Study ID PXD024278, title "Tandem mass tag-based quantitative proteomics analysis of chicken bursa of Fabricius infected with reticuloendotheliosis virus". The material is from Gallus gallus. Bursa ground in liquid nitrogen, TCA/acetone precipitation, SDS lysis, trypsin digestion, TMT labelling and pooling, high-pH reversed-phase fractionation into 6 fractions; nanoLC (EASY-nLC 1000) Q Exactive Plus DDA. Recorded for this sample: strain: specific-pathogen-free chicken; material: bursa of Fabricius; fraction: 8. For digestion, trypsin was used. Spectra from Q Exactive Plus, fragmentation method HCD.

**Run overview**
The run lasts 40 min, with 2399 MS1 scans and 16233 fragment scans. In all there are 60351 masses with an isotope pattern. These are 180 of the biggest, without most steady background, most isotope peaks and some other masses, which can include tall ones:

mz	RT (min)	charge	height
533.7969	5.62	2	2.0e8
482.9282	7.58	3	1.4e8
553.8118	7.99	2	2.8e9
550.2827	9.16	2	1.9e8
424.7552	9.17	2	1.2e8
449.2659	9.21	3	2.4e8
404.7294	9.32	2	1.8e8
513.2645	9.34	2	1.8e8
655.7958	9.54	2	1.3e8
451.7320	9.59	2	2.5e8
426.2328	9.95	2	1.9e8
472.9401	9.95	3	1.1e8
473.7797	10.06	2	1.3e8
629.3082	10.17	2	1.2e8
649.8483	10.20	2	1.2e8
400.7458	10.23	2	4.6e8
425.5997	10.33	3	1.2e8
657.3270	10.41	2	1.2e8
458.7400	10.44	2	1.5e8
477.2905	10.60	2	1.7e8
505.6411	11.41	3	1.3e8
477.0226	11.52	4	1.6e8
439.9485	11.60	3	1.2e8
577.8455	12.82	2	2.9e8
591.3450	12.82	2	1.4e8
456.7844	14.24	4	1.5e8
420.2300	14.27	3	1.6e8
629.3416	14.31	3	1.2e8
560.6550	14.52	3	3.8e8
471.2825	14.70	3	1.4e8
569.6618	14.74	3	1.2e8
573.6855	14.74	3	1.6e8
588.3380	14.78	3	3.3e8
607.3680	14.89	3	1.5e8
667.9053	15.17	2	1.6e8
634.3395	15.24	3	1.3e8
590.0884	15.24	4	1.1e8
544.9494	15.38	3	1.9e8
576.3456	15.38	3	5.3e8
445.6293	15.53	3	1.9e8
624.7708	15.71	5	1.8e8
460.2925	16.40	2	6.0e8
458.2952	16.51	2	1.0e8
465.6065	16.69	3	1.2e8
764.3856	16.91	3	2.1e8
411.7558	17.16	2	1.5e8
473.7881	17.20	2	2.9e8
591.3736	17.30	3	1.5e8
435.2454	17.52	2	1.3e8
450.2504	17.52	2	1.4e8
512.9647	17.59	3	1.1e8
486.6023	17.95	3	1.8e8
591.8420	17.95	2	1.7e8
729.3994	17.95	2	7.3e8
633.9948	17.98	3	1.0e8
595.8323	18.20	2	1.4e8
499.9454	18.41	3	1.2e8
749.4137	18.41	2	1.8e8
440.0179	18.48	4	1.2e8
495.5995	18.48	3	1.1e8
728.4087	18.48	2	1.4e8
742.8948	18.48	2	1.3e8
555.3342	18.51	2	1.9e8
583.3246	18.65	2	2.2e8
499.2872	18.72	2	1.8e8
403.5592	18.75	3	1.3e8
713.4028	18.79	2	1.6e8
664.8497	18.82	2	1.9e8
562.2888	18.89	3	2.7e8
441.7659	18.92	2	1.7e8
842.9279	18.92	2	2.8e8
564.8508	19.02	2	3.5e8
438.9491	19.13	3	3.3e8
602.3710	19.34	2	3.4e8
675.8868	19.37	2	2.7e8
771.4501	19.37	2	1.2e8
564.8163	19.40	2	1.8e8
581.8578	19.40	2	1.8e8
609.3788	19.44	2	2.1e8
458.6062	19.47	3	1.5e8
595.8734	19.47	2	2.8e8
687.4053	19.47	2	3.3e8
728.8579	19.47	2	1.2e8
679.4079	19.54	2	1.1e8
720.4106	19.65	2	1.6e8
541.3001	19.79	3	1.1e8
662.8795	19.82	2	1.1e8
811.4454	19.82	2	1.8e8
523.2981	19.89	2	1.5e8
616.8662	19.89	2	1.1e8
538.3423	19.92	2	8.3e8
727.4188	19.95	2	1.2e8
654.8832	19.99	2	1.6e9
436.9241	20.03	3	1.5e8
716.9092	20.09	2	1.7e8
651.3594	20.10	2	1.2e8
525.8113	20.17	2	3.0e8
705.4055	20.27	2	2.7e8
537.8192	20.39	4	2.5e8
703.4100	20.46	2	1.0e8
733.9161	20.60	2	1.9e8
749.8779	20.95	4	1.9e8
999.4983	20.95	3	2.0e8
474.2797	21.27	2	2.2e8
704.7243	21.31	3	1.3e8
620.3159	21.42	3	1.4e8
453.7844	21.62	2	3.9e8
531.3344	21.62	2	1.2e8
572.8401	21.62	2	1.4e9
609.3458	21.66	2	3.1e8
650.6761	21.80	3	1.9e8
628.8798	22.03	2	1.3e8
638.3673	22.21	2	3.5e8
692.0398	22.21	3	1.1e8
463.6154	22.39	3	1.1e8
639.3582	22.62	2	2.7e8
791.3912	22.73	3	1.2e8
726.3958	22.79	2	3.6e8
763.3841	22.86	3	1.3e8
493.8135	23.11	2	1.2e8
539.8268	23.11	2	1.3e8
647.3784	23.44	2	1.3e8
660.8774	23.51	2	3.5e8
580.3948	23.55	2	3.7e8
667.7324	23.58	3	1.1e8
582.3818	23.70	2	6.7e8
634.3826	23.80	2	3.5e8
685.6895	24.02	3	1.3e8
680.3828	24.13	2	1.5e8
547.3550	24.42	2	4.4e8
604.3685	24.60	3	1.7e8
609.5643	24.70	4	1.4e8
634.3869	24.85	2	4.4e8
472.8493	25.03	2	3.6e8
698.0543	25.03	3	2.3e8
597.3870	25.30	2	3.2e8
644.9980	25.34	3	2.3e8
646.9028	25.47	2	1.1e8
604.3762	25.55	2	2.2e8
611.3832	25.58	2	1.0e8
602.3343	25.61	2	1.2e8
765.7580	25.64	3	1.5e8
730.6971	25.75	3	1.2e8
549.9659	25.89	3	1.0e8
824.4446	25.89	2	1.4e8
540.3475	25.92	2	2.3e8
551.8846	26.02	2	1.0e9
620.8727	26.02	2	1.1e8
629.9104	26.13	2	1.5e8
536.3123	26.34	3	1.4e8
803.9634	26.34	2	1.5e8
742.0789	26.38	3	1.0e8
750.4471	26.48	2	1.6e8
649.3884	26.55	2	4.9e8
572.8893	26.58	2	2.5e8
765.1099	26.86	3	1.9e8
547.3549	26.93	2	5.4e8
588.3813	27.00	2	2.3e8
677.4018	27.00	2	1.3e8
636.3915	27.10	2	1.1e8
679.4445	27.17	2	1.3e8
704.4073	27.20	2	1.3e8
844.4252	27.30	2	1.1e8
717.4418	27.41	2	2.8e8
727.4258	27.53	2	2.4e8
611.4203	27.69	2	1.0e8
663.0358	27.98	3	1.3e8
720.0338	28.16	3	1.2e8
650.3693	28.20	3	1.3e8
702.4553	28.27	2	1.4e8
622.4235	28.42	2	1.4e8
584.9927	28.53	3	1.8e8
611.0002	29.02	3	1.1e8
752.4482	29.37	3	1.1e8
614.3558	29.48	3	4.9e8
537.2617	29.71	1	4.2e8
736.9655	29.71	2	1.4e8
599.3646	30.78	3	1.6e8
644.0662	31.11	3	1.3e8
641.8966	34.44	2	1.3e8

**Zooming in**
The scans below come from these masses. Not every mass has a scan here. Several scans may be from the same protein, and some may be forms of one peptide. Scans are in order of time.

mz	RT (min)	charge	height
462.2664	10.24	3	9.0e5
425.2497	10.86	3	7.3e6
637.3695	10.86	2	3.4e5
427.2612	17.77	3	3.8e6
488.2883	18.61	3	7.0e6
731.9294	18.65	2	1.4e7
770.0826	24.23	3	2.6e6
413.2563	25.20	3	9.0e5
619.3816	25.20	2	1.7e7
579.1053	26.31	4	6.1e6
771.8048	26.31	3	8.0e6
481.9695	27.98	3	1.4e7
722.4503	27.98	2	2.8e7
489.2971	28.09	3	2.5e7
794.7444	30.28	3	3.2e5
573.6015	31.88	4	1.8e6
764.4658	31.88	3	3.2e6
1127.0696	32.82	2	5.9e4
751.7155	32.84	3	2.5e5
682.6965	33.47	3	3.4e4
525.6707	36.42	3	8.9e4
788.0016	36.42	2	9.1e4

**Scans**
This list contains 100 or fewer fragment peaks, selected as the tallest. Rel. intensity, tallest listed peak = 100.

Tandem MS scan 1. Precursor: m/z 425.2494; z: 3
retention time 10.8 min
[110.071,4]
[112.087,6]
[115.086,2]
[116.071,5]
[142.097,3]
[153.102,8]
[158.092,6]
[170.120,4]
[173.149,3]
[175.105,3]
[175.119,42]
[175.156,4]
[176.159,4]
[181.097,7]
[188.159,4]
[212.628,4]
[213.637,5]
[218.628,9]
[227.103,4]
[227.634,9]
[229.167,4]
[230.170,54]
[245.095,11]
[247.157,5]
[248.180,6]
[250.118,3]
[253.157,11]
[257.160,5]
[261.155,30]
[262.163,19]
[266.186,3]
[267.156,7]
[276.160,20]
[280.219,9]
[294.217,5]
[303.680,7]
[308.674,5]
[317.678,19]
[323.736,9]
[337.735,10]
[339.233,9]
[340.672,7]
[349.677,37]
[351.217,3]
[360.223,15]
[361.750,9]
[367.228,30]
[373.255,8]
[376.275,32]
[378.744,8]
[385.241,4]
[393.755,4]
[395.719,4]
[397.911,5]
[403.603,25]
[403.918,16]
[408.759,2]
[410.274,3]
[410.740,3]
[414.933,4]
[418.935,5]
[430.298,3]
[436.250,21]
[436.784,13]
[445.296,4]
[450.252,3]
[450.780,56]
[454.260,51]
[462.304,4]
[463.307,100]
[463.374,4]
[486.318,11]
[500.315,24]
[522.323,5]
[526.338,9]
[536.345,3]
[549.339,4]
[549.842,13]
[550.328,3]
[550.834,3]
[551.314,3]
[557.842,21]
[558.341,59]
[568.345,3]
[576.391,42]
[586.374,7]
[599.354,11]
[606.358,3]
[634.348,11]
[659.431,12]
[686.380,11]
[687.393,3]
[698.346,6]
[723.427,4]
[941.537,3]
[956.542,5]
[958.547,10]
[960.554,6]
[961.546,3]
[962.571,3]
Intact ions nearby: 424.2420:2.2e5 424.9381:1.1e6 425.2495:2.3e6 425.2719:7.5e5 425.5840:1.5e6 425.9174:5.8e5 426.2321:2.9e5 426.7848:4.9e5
Assignment: (+229.16)-HSPM(+15.99)ISK(+229.16)
Reliability: 99%
What each peak is:
y1	376.275
y2	463.307
y3	576.391
y4	723.427
y5^2+	410.740
b1	367.228
b2	454.260
b2^2+	227.634
b3	551.314
b3^2+	276.160
b4	698.346
b4^2+	349.677
y2-H2O	445.296
y4-CH4SO	659.431
y5-CH4SO^2+	378.744
b2-H2O	436.250
b2-H2O^2+	218.628
b3-H2O^2+	267.156
b4-CH4SO	634.348
b4-H2O^2+	340.672
a1	339.233
precursor-CH4SO^3+	403.918
H immonium	110.071
intact tag	230.170

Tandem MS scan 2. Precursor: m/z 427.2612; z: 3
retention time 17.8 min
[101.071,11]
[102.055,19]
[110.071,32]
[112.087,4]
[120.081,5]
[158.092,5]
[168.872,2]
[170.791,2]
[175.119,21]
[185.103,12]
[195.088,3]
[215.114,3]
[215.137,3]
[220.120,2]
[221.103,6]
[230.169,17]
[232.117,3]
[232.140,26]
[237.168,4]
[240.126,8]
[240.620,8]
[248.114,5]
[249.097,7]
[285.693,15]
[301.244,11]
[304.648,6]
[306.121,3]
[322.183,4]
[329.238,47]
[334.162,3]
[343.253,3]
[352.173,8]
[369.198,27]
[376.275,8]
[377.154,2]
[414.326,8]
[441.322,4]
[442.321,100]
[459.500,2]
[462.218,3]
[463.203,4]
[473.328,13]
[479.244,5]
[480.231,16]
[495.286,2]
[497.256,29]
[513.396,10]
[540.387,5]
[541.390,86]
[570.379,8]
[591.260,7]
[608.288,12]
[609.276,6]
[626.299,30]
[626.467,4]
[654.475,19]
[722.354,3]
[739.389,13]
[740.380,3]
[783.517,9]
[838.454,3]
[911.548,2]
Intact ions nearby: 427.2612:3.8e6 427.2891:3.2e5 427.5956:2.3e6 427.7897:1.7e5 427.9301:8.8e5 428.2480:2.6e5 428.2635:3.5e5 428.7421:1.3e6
Assignment: (+229.16)-VLVLEQHGR
Reliability: 99%
What each peak is:
y1	175.119
y2	232.140
y3	369.198
y3^2+	185.103
y4	497.256
y5	626.299
y6	739.389
y7	838.454
b1	329.238
b2	442.321
b3	541.390
b4	654.475
b5	783.517
y1-NH3	158.092
y2-NH3	215.114
y3-NH3	352.173
y4-H2O	479.244
y4-NH3	480.231
y4-NH3^2+	240.620
y5-H2O	608.288
y5-NH3	609.276
y5-H2O^2+	304.648
y6-NH3	722.354
a1	301.244
a2	414.326
a3	513.396
internal HG	195.088
Q immonium	101.071
E immonium	102.055
H immonium	110.071
R-NH3 immonium	112.087
intact tag	230.169

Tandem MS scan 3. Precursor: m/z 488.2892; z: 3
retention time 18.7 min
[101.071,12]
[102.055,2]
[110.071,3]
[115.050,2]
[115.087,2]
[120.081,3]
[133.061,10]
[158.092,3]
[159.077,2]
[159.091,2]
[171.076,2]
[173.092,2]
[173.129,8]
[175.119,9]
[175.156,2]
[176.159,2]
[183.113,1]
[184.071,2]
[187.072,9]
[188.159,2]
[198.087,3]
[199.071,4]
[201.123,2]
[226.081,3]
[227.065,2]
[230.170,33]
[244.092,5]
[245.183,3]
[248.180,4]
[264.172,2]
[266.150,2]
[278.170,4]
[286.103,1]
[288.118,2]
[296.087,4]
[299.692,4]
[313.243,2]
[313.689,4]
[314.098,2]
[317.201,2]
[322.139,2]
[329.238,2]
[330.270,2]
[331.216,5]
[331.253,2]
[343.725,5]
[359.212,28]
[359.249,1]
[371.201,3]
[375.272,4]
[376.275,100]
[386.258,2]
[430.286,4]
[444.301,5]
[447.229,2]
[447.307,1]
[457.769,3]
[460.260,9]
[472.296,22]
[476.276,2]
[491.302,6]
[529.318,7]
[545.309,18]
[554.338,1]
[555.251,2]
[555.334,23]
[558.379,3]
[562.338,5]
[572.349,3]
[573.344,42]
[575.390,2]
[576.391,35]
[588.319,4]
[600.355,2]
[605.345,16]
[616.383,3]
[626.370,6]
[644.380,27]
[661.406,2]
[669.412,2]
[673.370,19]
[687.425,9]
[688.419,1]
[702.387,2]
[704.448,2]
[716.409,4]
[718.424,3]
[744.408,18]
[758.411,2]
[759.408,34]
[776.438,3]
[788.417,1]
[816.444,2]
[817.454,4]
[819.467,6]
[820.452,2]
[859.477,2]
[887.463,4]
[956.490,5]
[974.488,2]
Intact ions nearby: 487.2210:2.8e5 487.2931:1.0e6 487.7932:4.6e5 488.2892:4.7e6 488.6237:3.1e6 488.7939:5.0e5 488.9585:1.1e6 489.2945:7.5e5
Assignment: (+229.16)-ELTADQSLK(+229.16)
Reliability: 99%
What each peak is:
y1	376.275
y2^2+	245.183
y3	576.391
y4	704.448
b1	359.212
b2	472.296
b3	573.344
b4	644.380
b5	759.408
b6	887.463
y1-NH3	359.249
y3-H2O	558.379
y4-NH3	687.425
y4-H2O^2+	343.725
b3-H2O	555.334
b4-H2O	626.370
b7-H2O	956.490
a1	331.216
a2	444.301
a4	616.383
a6	859.477
internal AD-CO	159.077
internal TA	173.092
internal SL-CO	173.129
internal SL-H2O	183.113
internal AD	187.072
internal SL	201.123
internal DQ	244.092
internal TAD	288.118
Q immonium	101.071
E immonium	102.055
intact tag	230.170

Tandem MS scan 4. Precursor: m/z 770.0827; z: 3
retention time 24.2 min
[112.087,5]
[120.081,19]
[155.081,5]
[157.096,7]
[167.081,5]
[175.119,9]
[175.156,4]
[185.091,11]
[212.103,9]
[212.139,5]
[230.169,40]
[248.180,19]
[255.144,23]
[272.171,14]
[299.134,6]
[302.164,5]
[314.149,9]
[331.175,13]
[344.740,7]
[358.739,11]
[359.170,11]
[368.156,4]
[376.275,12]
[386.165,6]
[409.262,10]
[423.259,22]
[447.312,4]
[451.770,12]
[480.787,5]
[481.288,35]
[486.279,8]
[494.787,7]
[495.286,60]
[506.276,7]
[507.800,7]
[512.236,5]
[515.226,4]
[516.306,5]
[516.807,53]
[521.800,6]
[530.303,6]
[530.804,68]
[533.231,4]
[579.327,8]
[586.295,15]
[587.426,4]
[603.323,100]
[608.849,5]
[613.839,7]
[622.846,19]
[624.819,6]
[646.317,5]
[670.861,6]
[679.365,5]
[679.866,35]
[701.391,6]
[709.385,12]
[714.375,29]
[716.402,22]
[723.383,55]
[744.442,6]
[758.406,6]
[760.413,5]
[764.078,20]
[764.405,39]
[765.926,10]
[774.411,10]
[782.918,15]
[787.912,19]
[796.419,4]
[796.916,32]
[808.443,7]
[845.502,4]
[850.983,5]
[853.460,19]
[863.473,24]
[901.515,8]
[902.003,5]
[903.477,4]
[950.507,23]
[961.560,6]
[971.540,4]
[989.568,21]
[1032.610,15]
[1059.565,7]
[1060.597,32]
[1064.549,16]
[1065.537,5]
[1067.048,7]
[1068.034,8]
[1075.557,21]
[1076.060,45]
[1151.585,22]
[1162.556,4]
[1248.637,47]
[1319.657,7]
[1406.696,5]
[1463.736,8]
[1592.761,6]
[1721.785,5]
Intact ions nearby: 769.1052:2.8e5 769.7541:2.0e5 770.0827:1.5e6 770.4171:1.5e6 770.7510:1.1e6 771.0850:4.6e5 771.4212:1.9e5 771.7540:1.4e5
Assignment: (+229.16)-K(+229.16)EEGSAPSNSFIPSFPR
Reliability: 99%
What each peak is:
y1	175.119
y2	272.171
y4	506.276
y5	603.323
y5^2+	302.164
y6	716.402
y7	863.473
y8	950.507
y9	1064.549
y10	1151.585
y11	1248.637
y11^2+	624.819
y12	1319.657
y13	1406.696
y14	1463.736
y15	1592.761
y16	1721.785
b1	587.426
b2^2+	358.739
b3	845.502
b3^2+	423.259
b4^2+	451.770
b5	989.568
b5^2+	495.286
b6	1060.597
b6^2+	530.804
b7^2+	579.327
b8^2+	622.846
b9^2+	679.866
b10^2+	723.383
b11^2+	796.916
b12^2+	853.460
y2-NH3	255.144
y5-NH3	586.295
b5-H2O	971.540
b5-H2O^2+	486.279
b6-H2O^2+	521.800
b8-H2O^2+	613.839
b9-H2O^2+	670.861
b10-H2O^2+	714.375
b11-H2O^2+	787.912
a6	1032.610
precursor-H2O^3+	764.078
precursor-NH3^3+	764.405
internal PS-CO	157.096
internal PS-H2O	167.081
internal PS	185.091
internal PSN	299.134
internal PSNS	386.165
internal PSNSF	533.231
internal PSNSFI	646.317
R-NH3 immonium	112.087
F immonium	120.081
intact tag	230.169

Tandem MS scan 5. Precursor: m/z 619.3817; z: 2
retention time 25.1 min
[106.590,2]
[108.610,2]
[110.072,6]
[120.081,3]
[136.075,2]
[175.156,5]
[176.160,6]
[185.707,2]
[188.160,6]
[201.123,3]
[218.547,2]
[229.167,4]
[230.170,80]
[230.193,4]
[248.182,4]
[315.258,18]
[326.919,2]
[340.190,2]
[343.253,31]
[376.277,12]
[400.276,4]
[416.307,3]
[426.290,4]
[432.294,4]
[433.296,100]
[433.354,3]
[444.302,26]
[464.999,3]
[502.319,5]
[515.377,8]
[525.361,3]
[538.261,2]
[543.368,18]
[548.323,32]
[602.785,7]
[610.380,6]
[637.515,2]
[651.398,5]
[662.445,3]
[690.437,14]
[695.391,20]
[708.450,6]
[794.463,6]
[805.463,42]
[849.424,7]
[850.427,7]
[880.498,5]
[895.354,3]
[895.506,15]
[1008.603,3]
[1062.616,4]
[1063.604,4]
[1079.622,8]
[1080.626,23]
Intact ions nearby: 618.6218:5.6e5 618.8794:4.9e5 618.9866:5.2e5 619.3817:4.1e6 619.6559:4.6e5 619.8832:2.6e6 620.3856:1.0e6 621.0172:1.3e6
Assignment: (+229.16)-LTVFN(+0.98)GK(+229.16)
Reliability: 99%
What each peak is:
y1	376.277
y2	433.296
y3	548.323
y4	695.391
y5	794.463
y6	895.506
b1	343.253
b2	444.302
b3	543.368
b4	690.437
b5	805.463
b2-H2O	426.290
b3-H2O	525.361
a1	315.258
a2	416.307
a3	515.377
a4	662.445
precursor-H2O^2+	610.380
internal TV	201.123
F immonium	120.081
intact tag	230.170

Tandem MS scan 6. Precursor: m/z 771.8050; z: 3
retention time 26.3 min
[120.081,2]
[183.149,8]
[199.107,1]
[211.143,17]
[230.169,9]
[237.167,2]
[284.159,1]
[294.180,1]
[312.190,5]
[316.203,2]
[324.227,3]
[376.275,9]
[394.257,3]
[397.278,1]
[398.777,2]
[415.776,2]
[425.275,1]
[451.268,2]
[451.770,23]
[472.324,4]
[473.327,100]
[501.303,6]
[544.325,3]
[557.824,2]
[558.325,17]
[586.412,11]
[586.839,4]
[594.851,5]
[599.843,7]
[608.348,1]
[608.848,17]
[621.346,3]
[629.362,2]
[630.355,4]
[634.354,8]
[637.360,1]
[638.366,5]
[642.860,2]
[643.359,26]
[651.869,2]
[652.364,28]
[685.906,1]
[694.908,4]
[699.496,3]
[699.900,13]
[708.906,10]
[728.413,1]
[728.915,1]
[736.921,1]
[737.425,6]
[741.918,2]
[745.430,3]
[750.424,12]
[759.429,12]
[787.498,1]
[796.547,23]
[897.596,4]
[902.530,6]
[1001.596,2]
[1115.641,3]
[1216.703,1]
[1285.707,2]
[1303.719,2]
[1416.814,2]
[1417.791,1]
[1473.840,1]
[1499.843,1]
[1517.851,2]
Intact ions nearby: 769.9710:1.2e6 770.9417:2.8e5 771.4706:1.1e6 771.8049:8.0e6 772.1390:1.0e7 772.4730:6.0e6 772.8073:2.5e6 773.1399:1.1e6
Assignment: (+229.16)-K(+229.16)AEDVNTSLTPLIPK(+229.16)
Reliability: 99%
What each peak is:
y1	376.275
y2	473.327
y2^2+	237.167
y3	586.412
y4	699.496
y5	796.547
y5^2+	398.777
y6	897.596
b3	787.498
b3^2+	394.257
b4	902.530
b4^2+	451.770
b5	1001.596
b5^2+	501.303
b6	1115.641
b6^2+	558.325
b7^2+	608.848
b8	1303.719
b8^2+	652.364
b9	1416.814
b9^2+	708.906
b10	1517.851
b10^2+	759.429
b7-H2O^2+	599.843
b8-H2O	1285.707
b8-H2O^2+	643.359
b9-H2O^2+	699.900
b10-H2O	1499.843
b10-H2O^2+	750.424
internal PL-CO	183.149
internal TP	199.107
internal PL	211.143
internal LTP-H2O	294.180
internal LTP	312.190
internal PLI	324.227
internal LTPL	425.275
intact tag	230.169

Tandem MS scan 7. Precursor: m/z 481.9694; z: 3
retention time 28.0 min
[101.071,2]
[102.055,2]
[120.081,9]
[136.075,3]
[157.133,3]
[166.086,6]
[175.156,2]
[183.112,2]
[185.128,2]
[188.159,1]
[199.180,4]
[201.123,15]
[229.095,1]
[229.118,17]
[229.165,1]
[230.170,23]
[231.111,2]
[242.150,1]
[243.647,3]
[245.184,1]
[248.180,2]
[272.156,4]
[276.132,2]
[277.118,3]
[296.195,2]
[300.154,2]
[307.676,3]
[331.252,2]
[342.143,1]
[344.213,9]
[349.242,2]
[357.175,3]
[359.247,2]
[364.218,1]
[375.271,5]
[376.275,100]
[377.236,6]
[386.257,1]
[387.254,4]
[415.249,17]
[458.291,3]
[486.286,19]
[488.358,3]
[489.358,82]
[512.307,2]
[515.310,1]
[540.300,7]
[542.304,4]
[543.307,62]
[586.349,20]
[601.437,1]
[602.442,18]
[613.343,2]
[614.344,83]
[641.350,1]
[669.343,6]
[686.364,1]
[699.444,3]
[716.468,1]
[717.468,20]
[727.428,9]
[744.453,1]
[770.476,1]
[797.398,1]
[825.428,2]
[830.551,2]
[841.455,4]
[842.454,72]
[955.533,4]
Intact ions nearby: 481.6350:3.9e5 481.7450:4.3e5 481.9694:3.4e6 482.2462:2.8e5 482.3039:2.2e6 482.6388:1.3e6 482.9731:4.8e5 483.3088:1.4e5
Assignment: (+229.16)-NAAGALDLLK(+229.16)
Reliability: 99%
What each peak is:
y1	376.275
y2	489.358
y2^2+	245.184
y3	602.442
y4	717.468
y5	830.551
b1	344.213
b2	415.249
b3	486.286
b4	543.307
b5	614.344
b6	727.428
b7	842.454
b8	955.533
y1-NH3	359.247
b7-NH3	825.428
a2	387.254
a3	458.291
a4	515.310
a5	586.349
internal AL-CO	157.133
internal AL	185.128
internal LD-CO	201.123
internal LD	229.118
internal GAL	242.150
internal ALD	300.154
internal GALD	357.175
intact tag	230.170

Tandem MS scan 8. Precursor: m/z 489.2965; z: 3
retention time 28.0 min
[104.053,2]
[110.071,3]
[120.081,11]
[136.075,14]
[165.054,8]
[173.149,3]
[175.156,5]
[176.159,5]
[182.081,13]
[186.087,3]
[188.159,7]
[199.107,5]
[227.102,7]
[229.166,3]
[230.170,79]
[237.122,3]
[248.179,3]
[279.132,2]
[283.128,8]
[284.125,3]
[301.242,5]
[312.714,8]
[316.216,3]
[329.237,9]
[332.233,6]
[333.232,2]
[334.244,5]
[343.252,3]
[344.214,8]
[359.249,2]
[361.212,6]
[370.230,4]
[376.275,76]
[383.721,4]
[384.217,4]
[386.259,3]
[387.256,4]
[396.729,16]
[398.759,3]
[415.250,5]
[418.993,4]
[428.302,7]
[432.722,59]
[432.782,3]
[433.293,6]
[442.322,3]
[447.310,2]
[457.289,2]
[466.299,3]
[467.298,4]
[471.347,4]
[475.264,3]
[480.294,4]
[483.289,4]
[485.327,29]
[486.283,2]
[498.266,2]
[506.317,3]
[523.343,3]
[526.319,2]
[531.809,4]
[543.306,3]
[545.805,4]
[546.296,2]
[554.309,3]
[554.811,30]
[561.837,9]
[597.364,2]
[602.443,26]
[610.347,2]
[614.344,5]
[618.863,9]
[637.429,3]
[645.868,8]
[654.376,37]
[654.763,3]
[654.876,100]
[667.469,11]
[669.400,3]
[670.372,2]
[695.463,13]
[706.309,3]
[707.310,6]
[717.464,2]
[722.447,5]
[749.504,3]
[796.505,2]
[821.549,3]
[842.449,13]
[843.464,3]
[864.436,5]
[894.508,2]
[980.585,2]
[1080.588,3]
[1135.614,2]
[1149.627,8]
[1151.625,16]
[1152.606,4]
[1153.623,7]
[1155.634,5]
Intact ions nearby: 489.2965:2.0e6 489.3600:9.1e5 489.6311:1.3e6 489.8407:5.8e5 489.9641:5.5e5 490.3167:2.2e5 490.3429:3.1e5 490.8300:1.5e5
Relative to scan 7, this peptide measures about 21.98 Da heavier. The peaks in common include scan 7's b1, b2, b3, b4, b5, y1 and y3. Shifted by that mass: that scan's b7 to 864.436.
Assignment: (+229.16)-NAAGALDLLK(+229.16) + a sodium ion in place of a proton (+21.982 Da) (site open)
Reliability: 90%
What each peak is:
y1	376.275
y3	602.443
y4^2+	370.230
y7	980.585
y8^2+	526.319
y9^2+	561.837
b1	344.214
b2	415.250
b3	486.283
b4	543.306
b5	614.344
b7	864.436
y1-NH3	359.249
y2-H2O	471.347
a1	316.216
a2	387.256
precursor-H2O^3+	483.289
intact tag	230.170

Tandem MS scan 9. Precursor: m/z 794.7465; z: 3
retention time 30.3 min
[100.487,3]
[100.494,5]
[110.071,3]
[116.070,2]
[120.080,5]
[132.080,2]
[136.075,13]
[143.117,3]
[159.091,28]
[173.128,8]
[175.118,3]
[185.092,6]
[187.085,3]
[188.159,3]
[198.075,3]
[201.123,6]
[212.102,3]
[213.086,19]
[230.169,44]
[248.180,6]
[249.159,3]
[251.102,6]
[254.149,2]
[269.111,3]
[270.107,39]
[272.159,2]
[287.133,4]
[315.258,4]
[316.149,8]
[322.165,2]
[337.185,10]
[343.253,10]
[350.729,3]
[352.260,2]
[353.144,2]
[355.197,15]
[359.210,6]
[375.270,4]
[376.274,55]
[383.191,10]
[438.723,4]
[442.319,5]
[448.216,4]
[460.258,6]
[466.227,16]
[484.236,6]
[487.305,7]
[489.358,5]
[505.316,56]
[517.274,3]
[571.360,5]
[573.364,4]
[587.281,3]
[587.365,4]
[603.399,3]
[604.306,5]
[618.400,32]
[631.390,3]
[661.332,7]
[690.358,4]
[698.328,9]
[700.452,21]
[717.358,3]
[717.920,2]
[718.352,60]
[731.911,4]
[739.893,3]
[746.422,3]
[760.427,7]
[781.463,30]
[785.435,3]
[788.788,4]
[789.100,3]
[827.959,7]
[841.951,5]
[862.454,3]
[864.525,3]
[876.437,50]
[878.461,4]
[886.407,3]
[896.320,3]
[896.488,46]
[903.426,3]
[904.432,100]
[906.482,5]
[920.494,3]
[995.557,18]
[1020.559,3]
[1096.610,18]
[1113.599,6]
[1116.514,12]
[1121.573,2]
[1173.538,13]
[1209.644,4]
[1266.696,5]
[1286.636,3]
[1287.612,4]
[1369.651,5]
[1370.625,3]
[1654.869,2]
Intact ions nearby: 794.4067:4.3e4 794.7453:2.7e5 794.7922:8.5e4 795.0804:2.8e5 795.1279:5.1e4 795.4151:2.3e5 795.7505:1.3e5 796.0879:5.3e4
Assignment: (+229.16)-ETGSGGWPN(+0.98)GLTVDYLEK(+229.16)
Reliability: 98%
What each peak is:
y1	376.274
y2	505.316
y3	618.400
y4	781.463
y5	896.488
y6	995.557
y7	1096.610
y9	1266.696
y11^2+	739.893
b1	359.210
b2	460.258
b3	517.274
b4	604.306
b5	661.332
b6	718.352
b7	904.432
b9	1116.514
b10	1173.538
y2-H2O	487.305
b12-H2O	1369.651
b12-NH3	1370.625
a6	690.358
a7	876.437
internal TV-CO	173.128
internal PN(+0.98)-CO	185.092
internal TV	201.123
internal PN(+0.98)	213.086
internal GLT-H2O	254.149
internal PN(+0.98)G	270.107
internal GLT	272.159
internal TVD	316.149
internal PN(+0.98)GL	383.191
internal PN(+0.98)GLT	484.236
Y immonium	136.075
W immonium	159.091
intact tag	230.169

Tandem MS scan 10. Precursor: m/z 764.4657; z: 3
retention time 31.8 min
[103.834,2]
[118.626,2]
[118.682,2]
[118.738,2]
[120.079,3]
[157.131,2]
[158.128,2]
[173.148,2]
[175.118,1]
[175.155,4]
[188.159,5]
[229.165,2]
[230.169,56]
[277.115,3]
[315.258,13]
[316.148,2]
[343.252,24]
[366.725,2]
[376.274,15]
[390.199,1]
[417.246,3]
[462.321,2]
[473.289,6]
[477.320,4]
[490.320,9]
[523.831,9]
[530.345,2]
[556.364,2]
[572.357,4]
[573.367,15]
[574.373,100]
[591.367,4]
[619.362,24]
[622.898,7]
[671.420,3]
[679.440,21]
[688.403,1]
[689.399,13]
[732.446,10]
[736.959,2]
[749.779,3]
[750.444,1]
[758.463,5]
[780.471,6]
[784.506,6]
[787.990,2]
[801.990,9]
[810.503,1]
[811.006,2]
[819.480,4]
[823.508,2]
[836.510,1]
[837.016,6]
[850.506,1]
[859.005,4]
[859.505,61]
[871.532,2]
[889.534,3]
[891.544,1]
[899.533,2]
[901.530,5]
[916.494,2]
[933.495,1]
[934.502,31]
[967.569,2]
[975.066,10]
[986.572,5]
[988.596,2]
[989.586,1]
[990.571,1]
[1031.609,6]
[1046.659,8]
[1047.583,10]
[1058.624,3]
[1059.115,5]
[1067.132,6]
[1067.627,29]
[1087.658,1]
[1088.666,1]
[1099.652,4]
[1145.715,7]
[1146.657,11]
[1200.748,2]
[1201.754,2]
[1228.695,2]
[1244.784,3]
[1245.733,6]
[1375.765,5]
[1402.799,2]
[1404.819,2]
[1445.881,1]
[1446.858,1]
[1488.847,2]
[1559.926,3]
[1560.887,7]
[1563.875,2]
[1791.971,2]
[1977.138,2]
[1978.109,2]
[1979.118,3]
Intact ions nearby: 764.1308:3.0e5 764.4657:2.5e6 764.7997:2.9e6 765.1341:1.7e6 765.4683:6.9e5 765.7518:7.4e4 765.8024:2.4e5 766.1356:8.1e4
Assignment: (+229.16)-LFEISDIVVK(+229.16)DPTK(+229.16)
Reliability: 99%
What each peak is:
y1	376.274
y2	477.320
y3	574.373
y4	689.399
y5	1046.659
y5^2+	523.831
y6	1145.715
y6^2+	573.367
y7	1244.784
y7^2+	622.898
y8^2+	679.440
y9^2+	736.959
y10	1559.926
y10^2+	780.471
y11^2+	837.016
y12^2+	901.530
y13^2+	975.066
b1	343.252
b2	490.320
b3	619.362
b4	732.446
b5	819.480
b6	934.502
b7	1047.583
b8	1146.657
b9	1245.733
b10^2+	801.990
b11^2+	859.505
y3-H2O	556.364
b6-H2O	916.494
b11-H2O^2+	850.506
a1	315.258
a2	462.321
a3	591.367
precursor-H2O^3+	758.463
internal FE	277.115
internal ISD	316.148
internal FEI	390.199
internal K(+229.16)D	473.289
internal VK(+229.16)D	572.357
F immonium	120.079
intact tag	230.169

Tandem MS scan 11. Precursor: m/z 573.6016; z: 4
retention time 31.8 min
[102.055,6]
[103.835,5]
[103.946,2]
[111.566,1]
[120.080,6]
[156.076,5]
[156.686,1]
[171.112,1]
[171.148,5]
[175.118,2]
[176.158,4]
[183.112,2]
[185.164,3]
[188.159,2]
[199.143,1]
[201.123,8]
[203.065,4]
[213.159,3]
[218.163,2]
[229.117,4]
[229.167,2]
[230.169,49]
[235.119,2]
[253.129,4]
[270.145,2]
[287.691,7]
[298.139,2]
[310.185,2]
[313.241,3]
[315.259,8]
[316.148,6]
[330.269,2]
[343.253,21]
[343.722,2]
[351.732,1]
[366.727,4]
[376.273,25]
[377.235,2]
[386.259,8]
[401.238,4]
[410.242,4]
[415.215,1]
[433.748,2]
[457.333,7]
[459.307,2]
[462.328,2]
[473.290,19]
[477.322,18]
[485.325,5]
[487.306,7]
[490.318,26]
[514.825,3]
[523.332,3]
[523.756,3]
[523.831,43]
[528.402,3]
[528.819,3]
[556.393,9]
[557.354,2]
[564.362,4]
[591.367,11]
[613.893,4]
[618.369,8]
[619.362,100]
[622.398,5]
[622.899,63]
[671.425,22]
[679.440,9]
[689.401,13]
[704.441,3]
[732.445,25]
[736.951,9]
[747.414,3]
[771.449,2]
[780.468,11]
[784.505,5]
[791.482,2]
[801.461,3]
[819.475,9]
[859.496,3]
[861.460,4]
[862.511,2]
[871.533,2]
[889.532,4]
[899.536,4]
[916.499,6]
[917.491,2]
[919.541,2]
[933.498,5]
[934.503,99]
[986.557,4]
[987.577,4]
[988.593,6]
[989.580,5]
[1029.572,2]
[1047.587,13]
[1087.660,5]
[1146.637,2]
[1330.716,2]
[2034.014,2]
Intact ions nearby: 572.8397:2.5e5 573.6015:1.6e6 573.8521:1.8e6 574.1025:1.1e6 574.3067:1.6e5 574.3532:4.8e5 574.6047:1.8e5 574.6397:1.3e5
The same neutral mass as scan 10, at another charge and at about the same time. Recurring here: scan 10's y1, y2, y4, y5^2+, y7^2+, y8^2+, y9^2+ and y10^2+.
Assignment: (+229.16)-LFEISDIVVK(+229.16)DPTK(+229.16)
Reliability: 99%
What each peak is:
y1	376.273
y2	477.322
y3^2+	287.691
y4	689.401
y5^2+	523.831
y7^2+	622.899
y8^2+	679.440
y9^2+	736.951
y10^2+	780.468
b1	343.253
b2	490.318
b3	619.362
b4	732.445
b5	819.475
b6	934.503
b7	1047.587
y2-H2O	459.307
y5-H2O^2+	514.825
y6-H2O^2+	564.362
y7-H2O^2+	613.893
b5-H2O	801.461
b6-H2O	916.499
b7-H2O	1029.572
a1	315.259
a2	462.328
a3	591.367
a5	791.482
internal VV-CO	171.148
internal IS-H2O	183.112
internal IV-CO	185.164
internal VV	199.143
internal IS	201.123
internal SD	203.065
internal IV	213.159
internal DI	229.117
internal ISD-H2O	298.139
internal ISD	316.148
internal SDIV	415.215
internal VK(+229.16)	457.333
internal K(+229.16)D	473.290
internal VVK(+229.16)D	671.425
E immonium	102.055
F immonium	120.080
intact tag	230.169

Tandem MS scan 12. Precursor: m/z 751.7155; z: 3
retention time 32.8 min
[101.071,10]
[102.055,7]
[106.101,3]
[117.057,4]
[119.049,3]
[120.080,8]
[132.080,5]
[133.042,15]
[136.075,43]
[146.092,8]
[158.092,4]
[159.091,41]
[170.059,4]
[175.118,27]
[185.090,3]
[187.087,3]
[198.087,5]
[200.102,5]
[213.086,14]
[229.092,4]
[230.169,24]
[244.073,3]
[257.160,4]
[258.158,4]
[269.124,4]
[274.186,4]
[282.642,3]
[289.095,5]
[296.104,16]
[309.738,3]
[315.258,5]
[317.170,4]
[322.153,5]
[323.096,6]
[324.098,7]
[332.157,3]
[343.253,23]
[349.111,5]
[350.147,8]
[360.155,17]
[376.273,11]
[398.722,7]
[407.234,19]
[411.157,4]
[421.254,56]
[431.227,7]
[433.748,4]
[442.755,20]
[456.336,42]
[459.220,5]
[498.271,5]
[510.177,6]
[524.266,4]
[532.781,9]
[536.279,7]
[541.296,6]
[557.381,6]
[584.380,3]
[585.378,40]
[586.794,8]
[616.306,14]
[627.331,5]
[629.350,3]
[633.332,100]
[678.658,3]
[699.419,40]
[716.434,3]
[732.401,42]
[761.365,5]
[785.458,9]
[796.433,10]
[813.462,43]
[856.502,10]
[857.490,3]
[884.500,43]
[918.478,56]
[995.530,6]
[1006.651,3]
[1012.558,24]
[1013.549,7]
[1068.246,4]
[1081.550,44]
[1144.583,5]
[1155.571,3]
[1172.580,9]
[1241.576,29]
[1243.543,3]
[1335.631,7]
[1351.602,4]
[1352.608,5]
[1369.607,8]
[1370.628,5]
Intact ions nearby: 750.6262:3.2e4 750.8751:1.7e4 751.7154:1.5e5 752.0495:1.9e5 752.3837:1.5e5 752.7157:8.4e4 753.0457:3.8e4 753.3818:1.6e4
Assignment: (+229.16)-LLENNAQC(+57.02)YWVPDFVR
Reliability: 99%
What each peak is:
y1	175.118
y2	274.186
y3	421.254
y4	536.279
y5	633.332
y5^2+	317.170
y6	732.401
y7	918.478
y8	1081.550
y9	1241.576
b1	343.253
b2	456.336
b3	585.378
b4	699.419
b5	813.462
b6	884.500
b7	1012.558
b8	1172.580
y1-NH3	158.092
y2-NH3	257.160
y5-NH3	616.306
y10-NH3	1352.608
b5-NH3	796.433
b7-NH3	995.530
b8-NH3	1155.571
a1	315.258
a3	557.381
a6	856.502
internal PD-CO	185.090
internal AQ	200.102
internal PD	213.086
internal NN	229.092
internal QC(+57.02)	289.095
internal C(+57.02)Y-CO	296.104
internal YW-CO	322.153
internal C(+57.02)Y	324.098
internal YW	350.147
internal PDF	360.155
internal VPDF	459.220
internal C(+57.02)YW	510.177
Q immonium	101.071
E immonium	102.055
F immonium	120.080
C(cam) immonium	133.042
Y immonium	136.075
W immonium	159.091
intact tag	230.169

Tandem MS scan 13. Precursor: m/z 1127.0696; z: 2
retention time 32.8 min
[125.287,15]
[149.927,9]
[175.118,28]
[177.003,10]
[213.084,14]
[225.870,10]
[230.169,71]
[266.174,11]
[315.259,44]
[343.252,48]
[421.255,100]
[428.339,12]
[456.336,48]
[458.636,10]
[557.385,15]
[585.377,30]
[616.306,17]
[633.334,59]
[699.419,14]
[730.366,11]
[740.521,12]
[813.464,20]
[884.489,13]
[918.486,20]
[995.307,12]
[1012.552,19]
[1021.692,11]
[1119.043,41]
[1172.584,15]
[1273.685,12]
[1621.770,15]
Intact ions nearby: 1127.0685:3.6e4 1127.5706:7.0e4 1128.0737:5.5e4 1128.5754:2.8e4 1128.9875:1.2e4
The same neutral mass as scan 12, at another charge and at about the same time. Recurring here: that scan's b5, b6, b7, b8, y1, y3, y5 and y7.
Assignment: (+229.16)-LLENNAQC(+57.02)YWVPDFVR
Reliability: 99%
What each peak is:
y1	175.118
y3	421.255
y5	633.334
y7	918.486
b1	343.252
b2	456.336
b3	585.377
b4	699.419
b5	813.464
b6	884.489
b7	1012.552
b8	1172.584
y5-NH3	616.306
a1	315.259
a2	428.339
a3	557.385
internal PD	213.084
intact tag	230.169

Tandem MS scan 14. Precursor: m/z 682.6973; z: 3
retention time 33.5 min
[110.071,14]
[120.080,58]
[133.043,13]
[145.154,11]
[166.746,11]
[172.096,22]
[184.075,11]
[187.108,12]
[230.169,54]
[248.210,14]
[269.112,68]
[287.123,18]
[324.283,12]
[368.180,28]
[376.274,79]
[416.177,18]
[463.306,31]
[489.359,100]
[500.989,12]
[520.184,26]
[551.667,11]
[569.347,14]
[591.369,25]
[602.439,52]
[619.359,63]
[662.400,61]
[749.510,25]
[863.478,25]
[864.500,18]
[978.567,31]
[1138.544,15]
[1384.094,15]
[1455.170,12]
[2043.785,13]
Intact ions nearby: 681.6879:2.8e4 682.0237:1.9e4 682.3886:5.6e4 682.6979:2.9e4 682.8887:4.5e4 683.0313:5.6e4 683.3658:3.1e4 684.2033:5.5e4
Assignment: (+229.16)-FIEPFC(+57.02)N(+0.98)FVAQSK(+229.16)
Reliability: 90%
What each peak is:
y1	376.274
y2	463.306
y3	591.369
y4	662.400
b3	619.359
b5	863.478
b7	1138.544
internal PFC(+57.02)N(+0.98)	520.184
F immonium	120.080
C(cam) immonium	133.043
intact tag	230.169

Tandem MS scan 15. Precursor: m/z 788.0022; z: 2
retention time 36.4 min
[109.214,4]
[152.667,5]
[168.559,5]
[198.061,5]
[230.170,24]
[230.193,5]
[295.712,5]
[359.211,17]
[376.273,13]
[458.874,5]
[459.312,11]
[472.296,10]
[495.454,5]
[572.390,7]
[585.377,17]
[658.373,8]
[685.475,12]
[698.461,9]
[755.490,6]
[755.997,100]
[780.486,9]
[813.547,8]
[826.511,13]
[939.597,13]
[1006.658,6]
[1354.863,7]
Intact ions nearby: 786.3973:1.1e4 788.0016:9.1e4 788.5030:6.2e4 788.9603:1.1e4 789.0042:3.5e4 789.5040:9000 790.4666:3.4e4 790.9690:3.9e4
Assignment: (+229.16)-ELLLQLLM(+15.99)K(+229.16)
Reliability: 95%
What each peak is:
y1	376.273
b1	359.211
b2	472.296
b3	585.377
b4	698.461
b5	826.511
b6	939.597
y2-CH4SO	459.312
y3-CH4SO	572.390
y4-CH4SO	685.475
precursor-CH4SO^2+	755.997
intact tag	230.170

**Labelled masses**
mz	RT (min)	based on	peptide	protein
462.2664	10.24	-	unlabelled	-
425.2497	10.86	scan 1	(+229.16)-HSPM(+15.99)ISK(+229.16)	Ribonucleoside-diphosphate reductase (Q5ZM69)
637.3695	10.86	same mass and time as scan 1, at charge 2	(+229.16)-HSPM(+15.99)ISK(+229.16)	Ribonucleoside-diphosphate reductase (Q5ZM69)
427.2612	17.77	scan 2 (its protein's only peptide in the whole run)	(+229.16)-VLVLEQHGR	RETSAT (rests on one peptide)
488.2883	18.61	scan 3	(+229.16)-ELTADQSLK(+229.16)	RRP1B protein (Q5F481)
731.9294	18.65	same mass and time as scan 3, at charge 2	(+229.16)-ELTADQSLK(+229.16)	RRP1B protein (Q5F481)
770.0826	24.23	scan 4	(+229.16)-K(+229.16)EEGSAPSNSFIPSFPR	TCEA1
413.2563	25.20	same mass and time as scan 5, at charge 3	(+229.16)-LTVFN(+0.98)GK(+229.16)	IARS
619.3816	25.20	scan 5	(+229.16)-LTVFN(+0.98)GK(+229.16)	IARS
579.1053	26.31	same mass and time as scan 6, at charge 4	(+229.16)-K(+229.16)AEDVNTSLTPLIPK(+229.16)	RRP1B protein (Q5F481)
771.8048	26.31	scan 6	(+229.16)-K(+229.16)AEDVNTSLTPLIPK(+229.16)	RRP1B protein (Q5F481)
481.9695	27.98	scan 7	(+229.16)-NAAGALDLLK(+229.16)	TCEA1
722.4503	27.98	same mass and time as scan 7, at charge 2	(+229.16)-NAAGALDLLK(+229.16)	TCEA1
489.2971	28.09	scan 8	(+229.16)-NAAGALDLLK(+229.16) with a sodium ion in place of a proton (+21.982 Da); the site is not settled	TCEA1
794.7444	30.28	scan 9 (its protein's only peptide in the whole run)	(+229.16)-ETGSGGWPN(+0.98)GLTVDYLEK(+229.16)	LRP1 (rests on one peptide)
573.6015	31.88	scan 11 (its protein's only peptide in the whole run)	(+229.16)-LFEISDIVVK(+229.16)DPTK(+229.16)	FARSB (rests on one peptide)
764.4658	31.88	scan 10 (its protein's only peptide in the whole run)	(+229.16)-LFEISDIVVK(+229.16)DPTK(+229.16)	FARSB (rests on one peptide)
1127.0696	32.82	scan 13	(+229.16)-LLENNAQC(+57.02)YWVPDFVR	IARS
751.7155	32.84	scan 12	(+229.16)-LLENNAQC(+57.02)YWVPDFVR	IARS
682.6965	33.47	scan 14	(+229.16)-FIEPFC(+57.02)N(+0.98)FVAQSK(+229.16)	RRP1B protein (Q5F481)
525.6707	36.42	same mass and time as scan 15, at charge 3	(+229.16)-ELLLQLLM(+15.99)K(+229.16)	RRP1B protein (Q5F481)
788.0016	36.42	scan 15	(+229.16)-ELLLQLLM(+15.99)K(+229.16)	RRP1B protein (Q5F481)

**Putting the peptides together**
- Scans 3, 6, 14 and 15: 4 peptides of RRP1B protein (RCJMB04_2g2, Q5F481). These scans cover residues 144-152, 184-205 and 508-522 of its 755 residues.
- Scans 4, 7 and 8: 2 peptides of Transcription elongation factor (TCEA1, A0A8V0XD38). These scans cover residues 22-31 and 119-135 of its 310 residues.
- Scans 5, 12 and 13: 2 peptides of Isoleucine--tRNA ligase, cytoplasmic (IARS, A0A8V1AAK5). These scans cover residues 442-457 and 1148-1154 of its 1281 residues.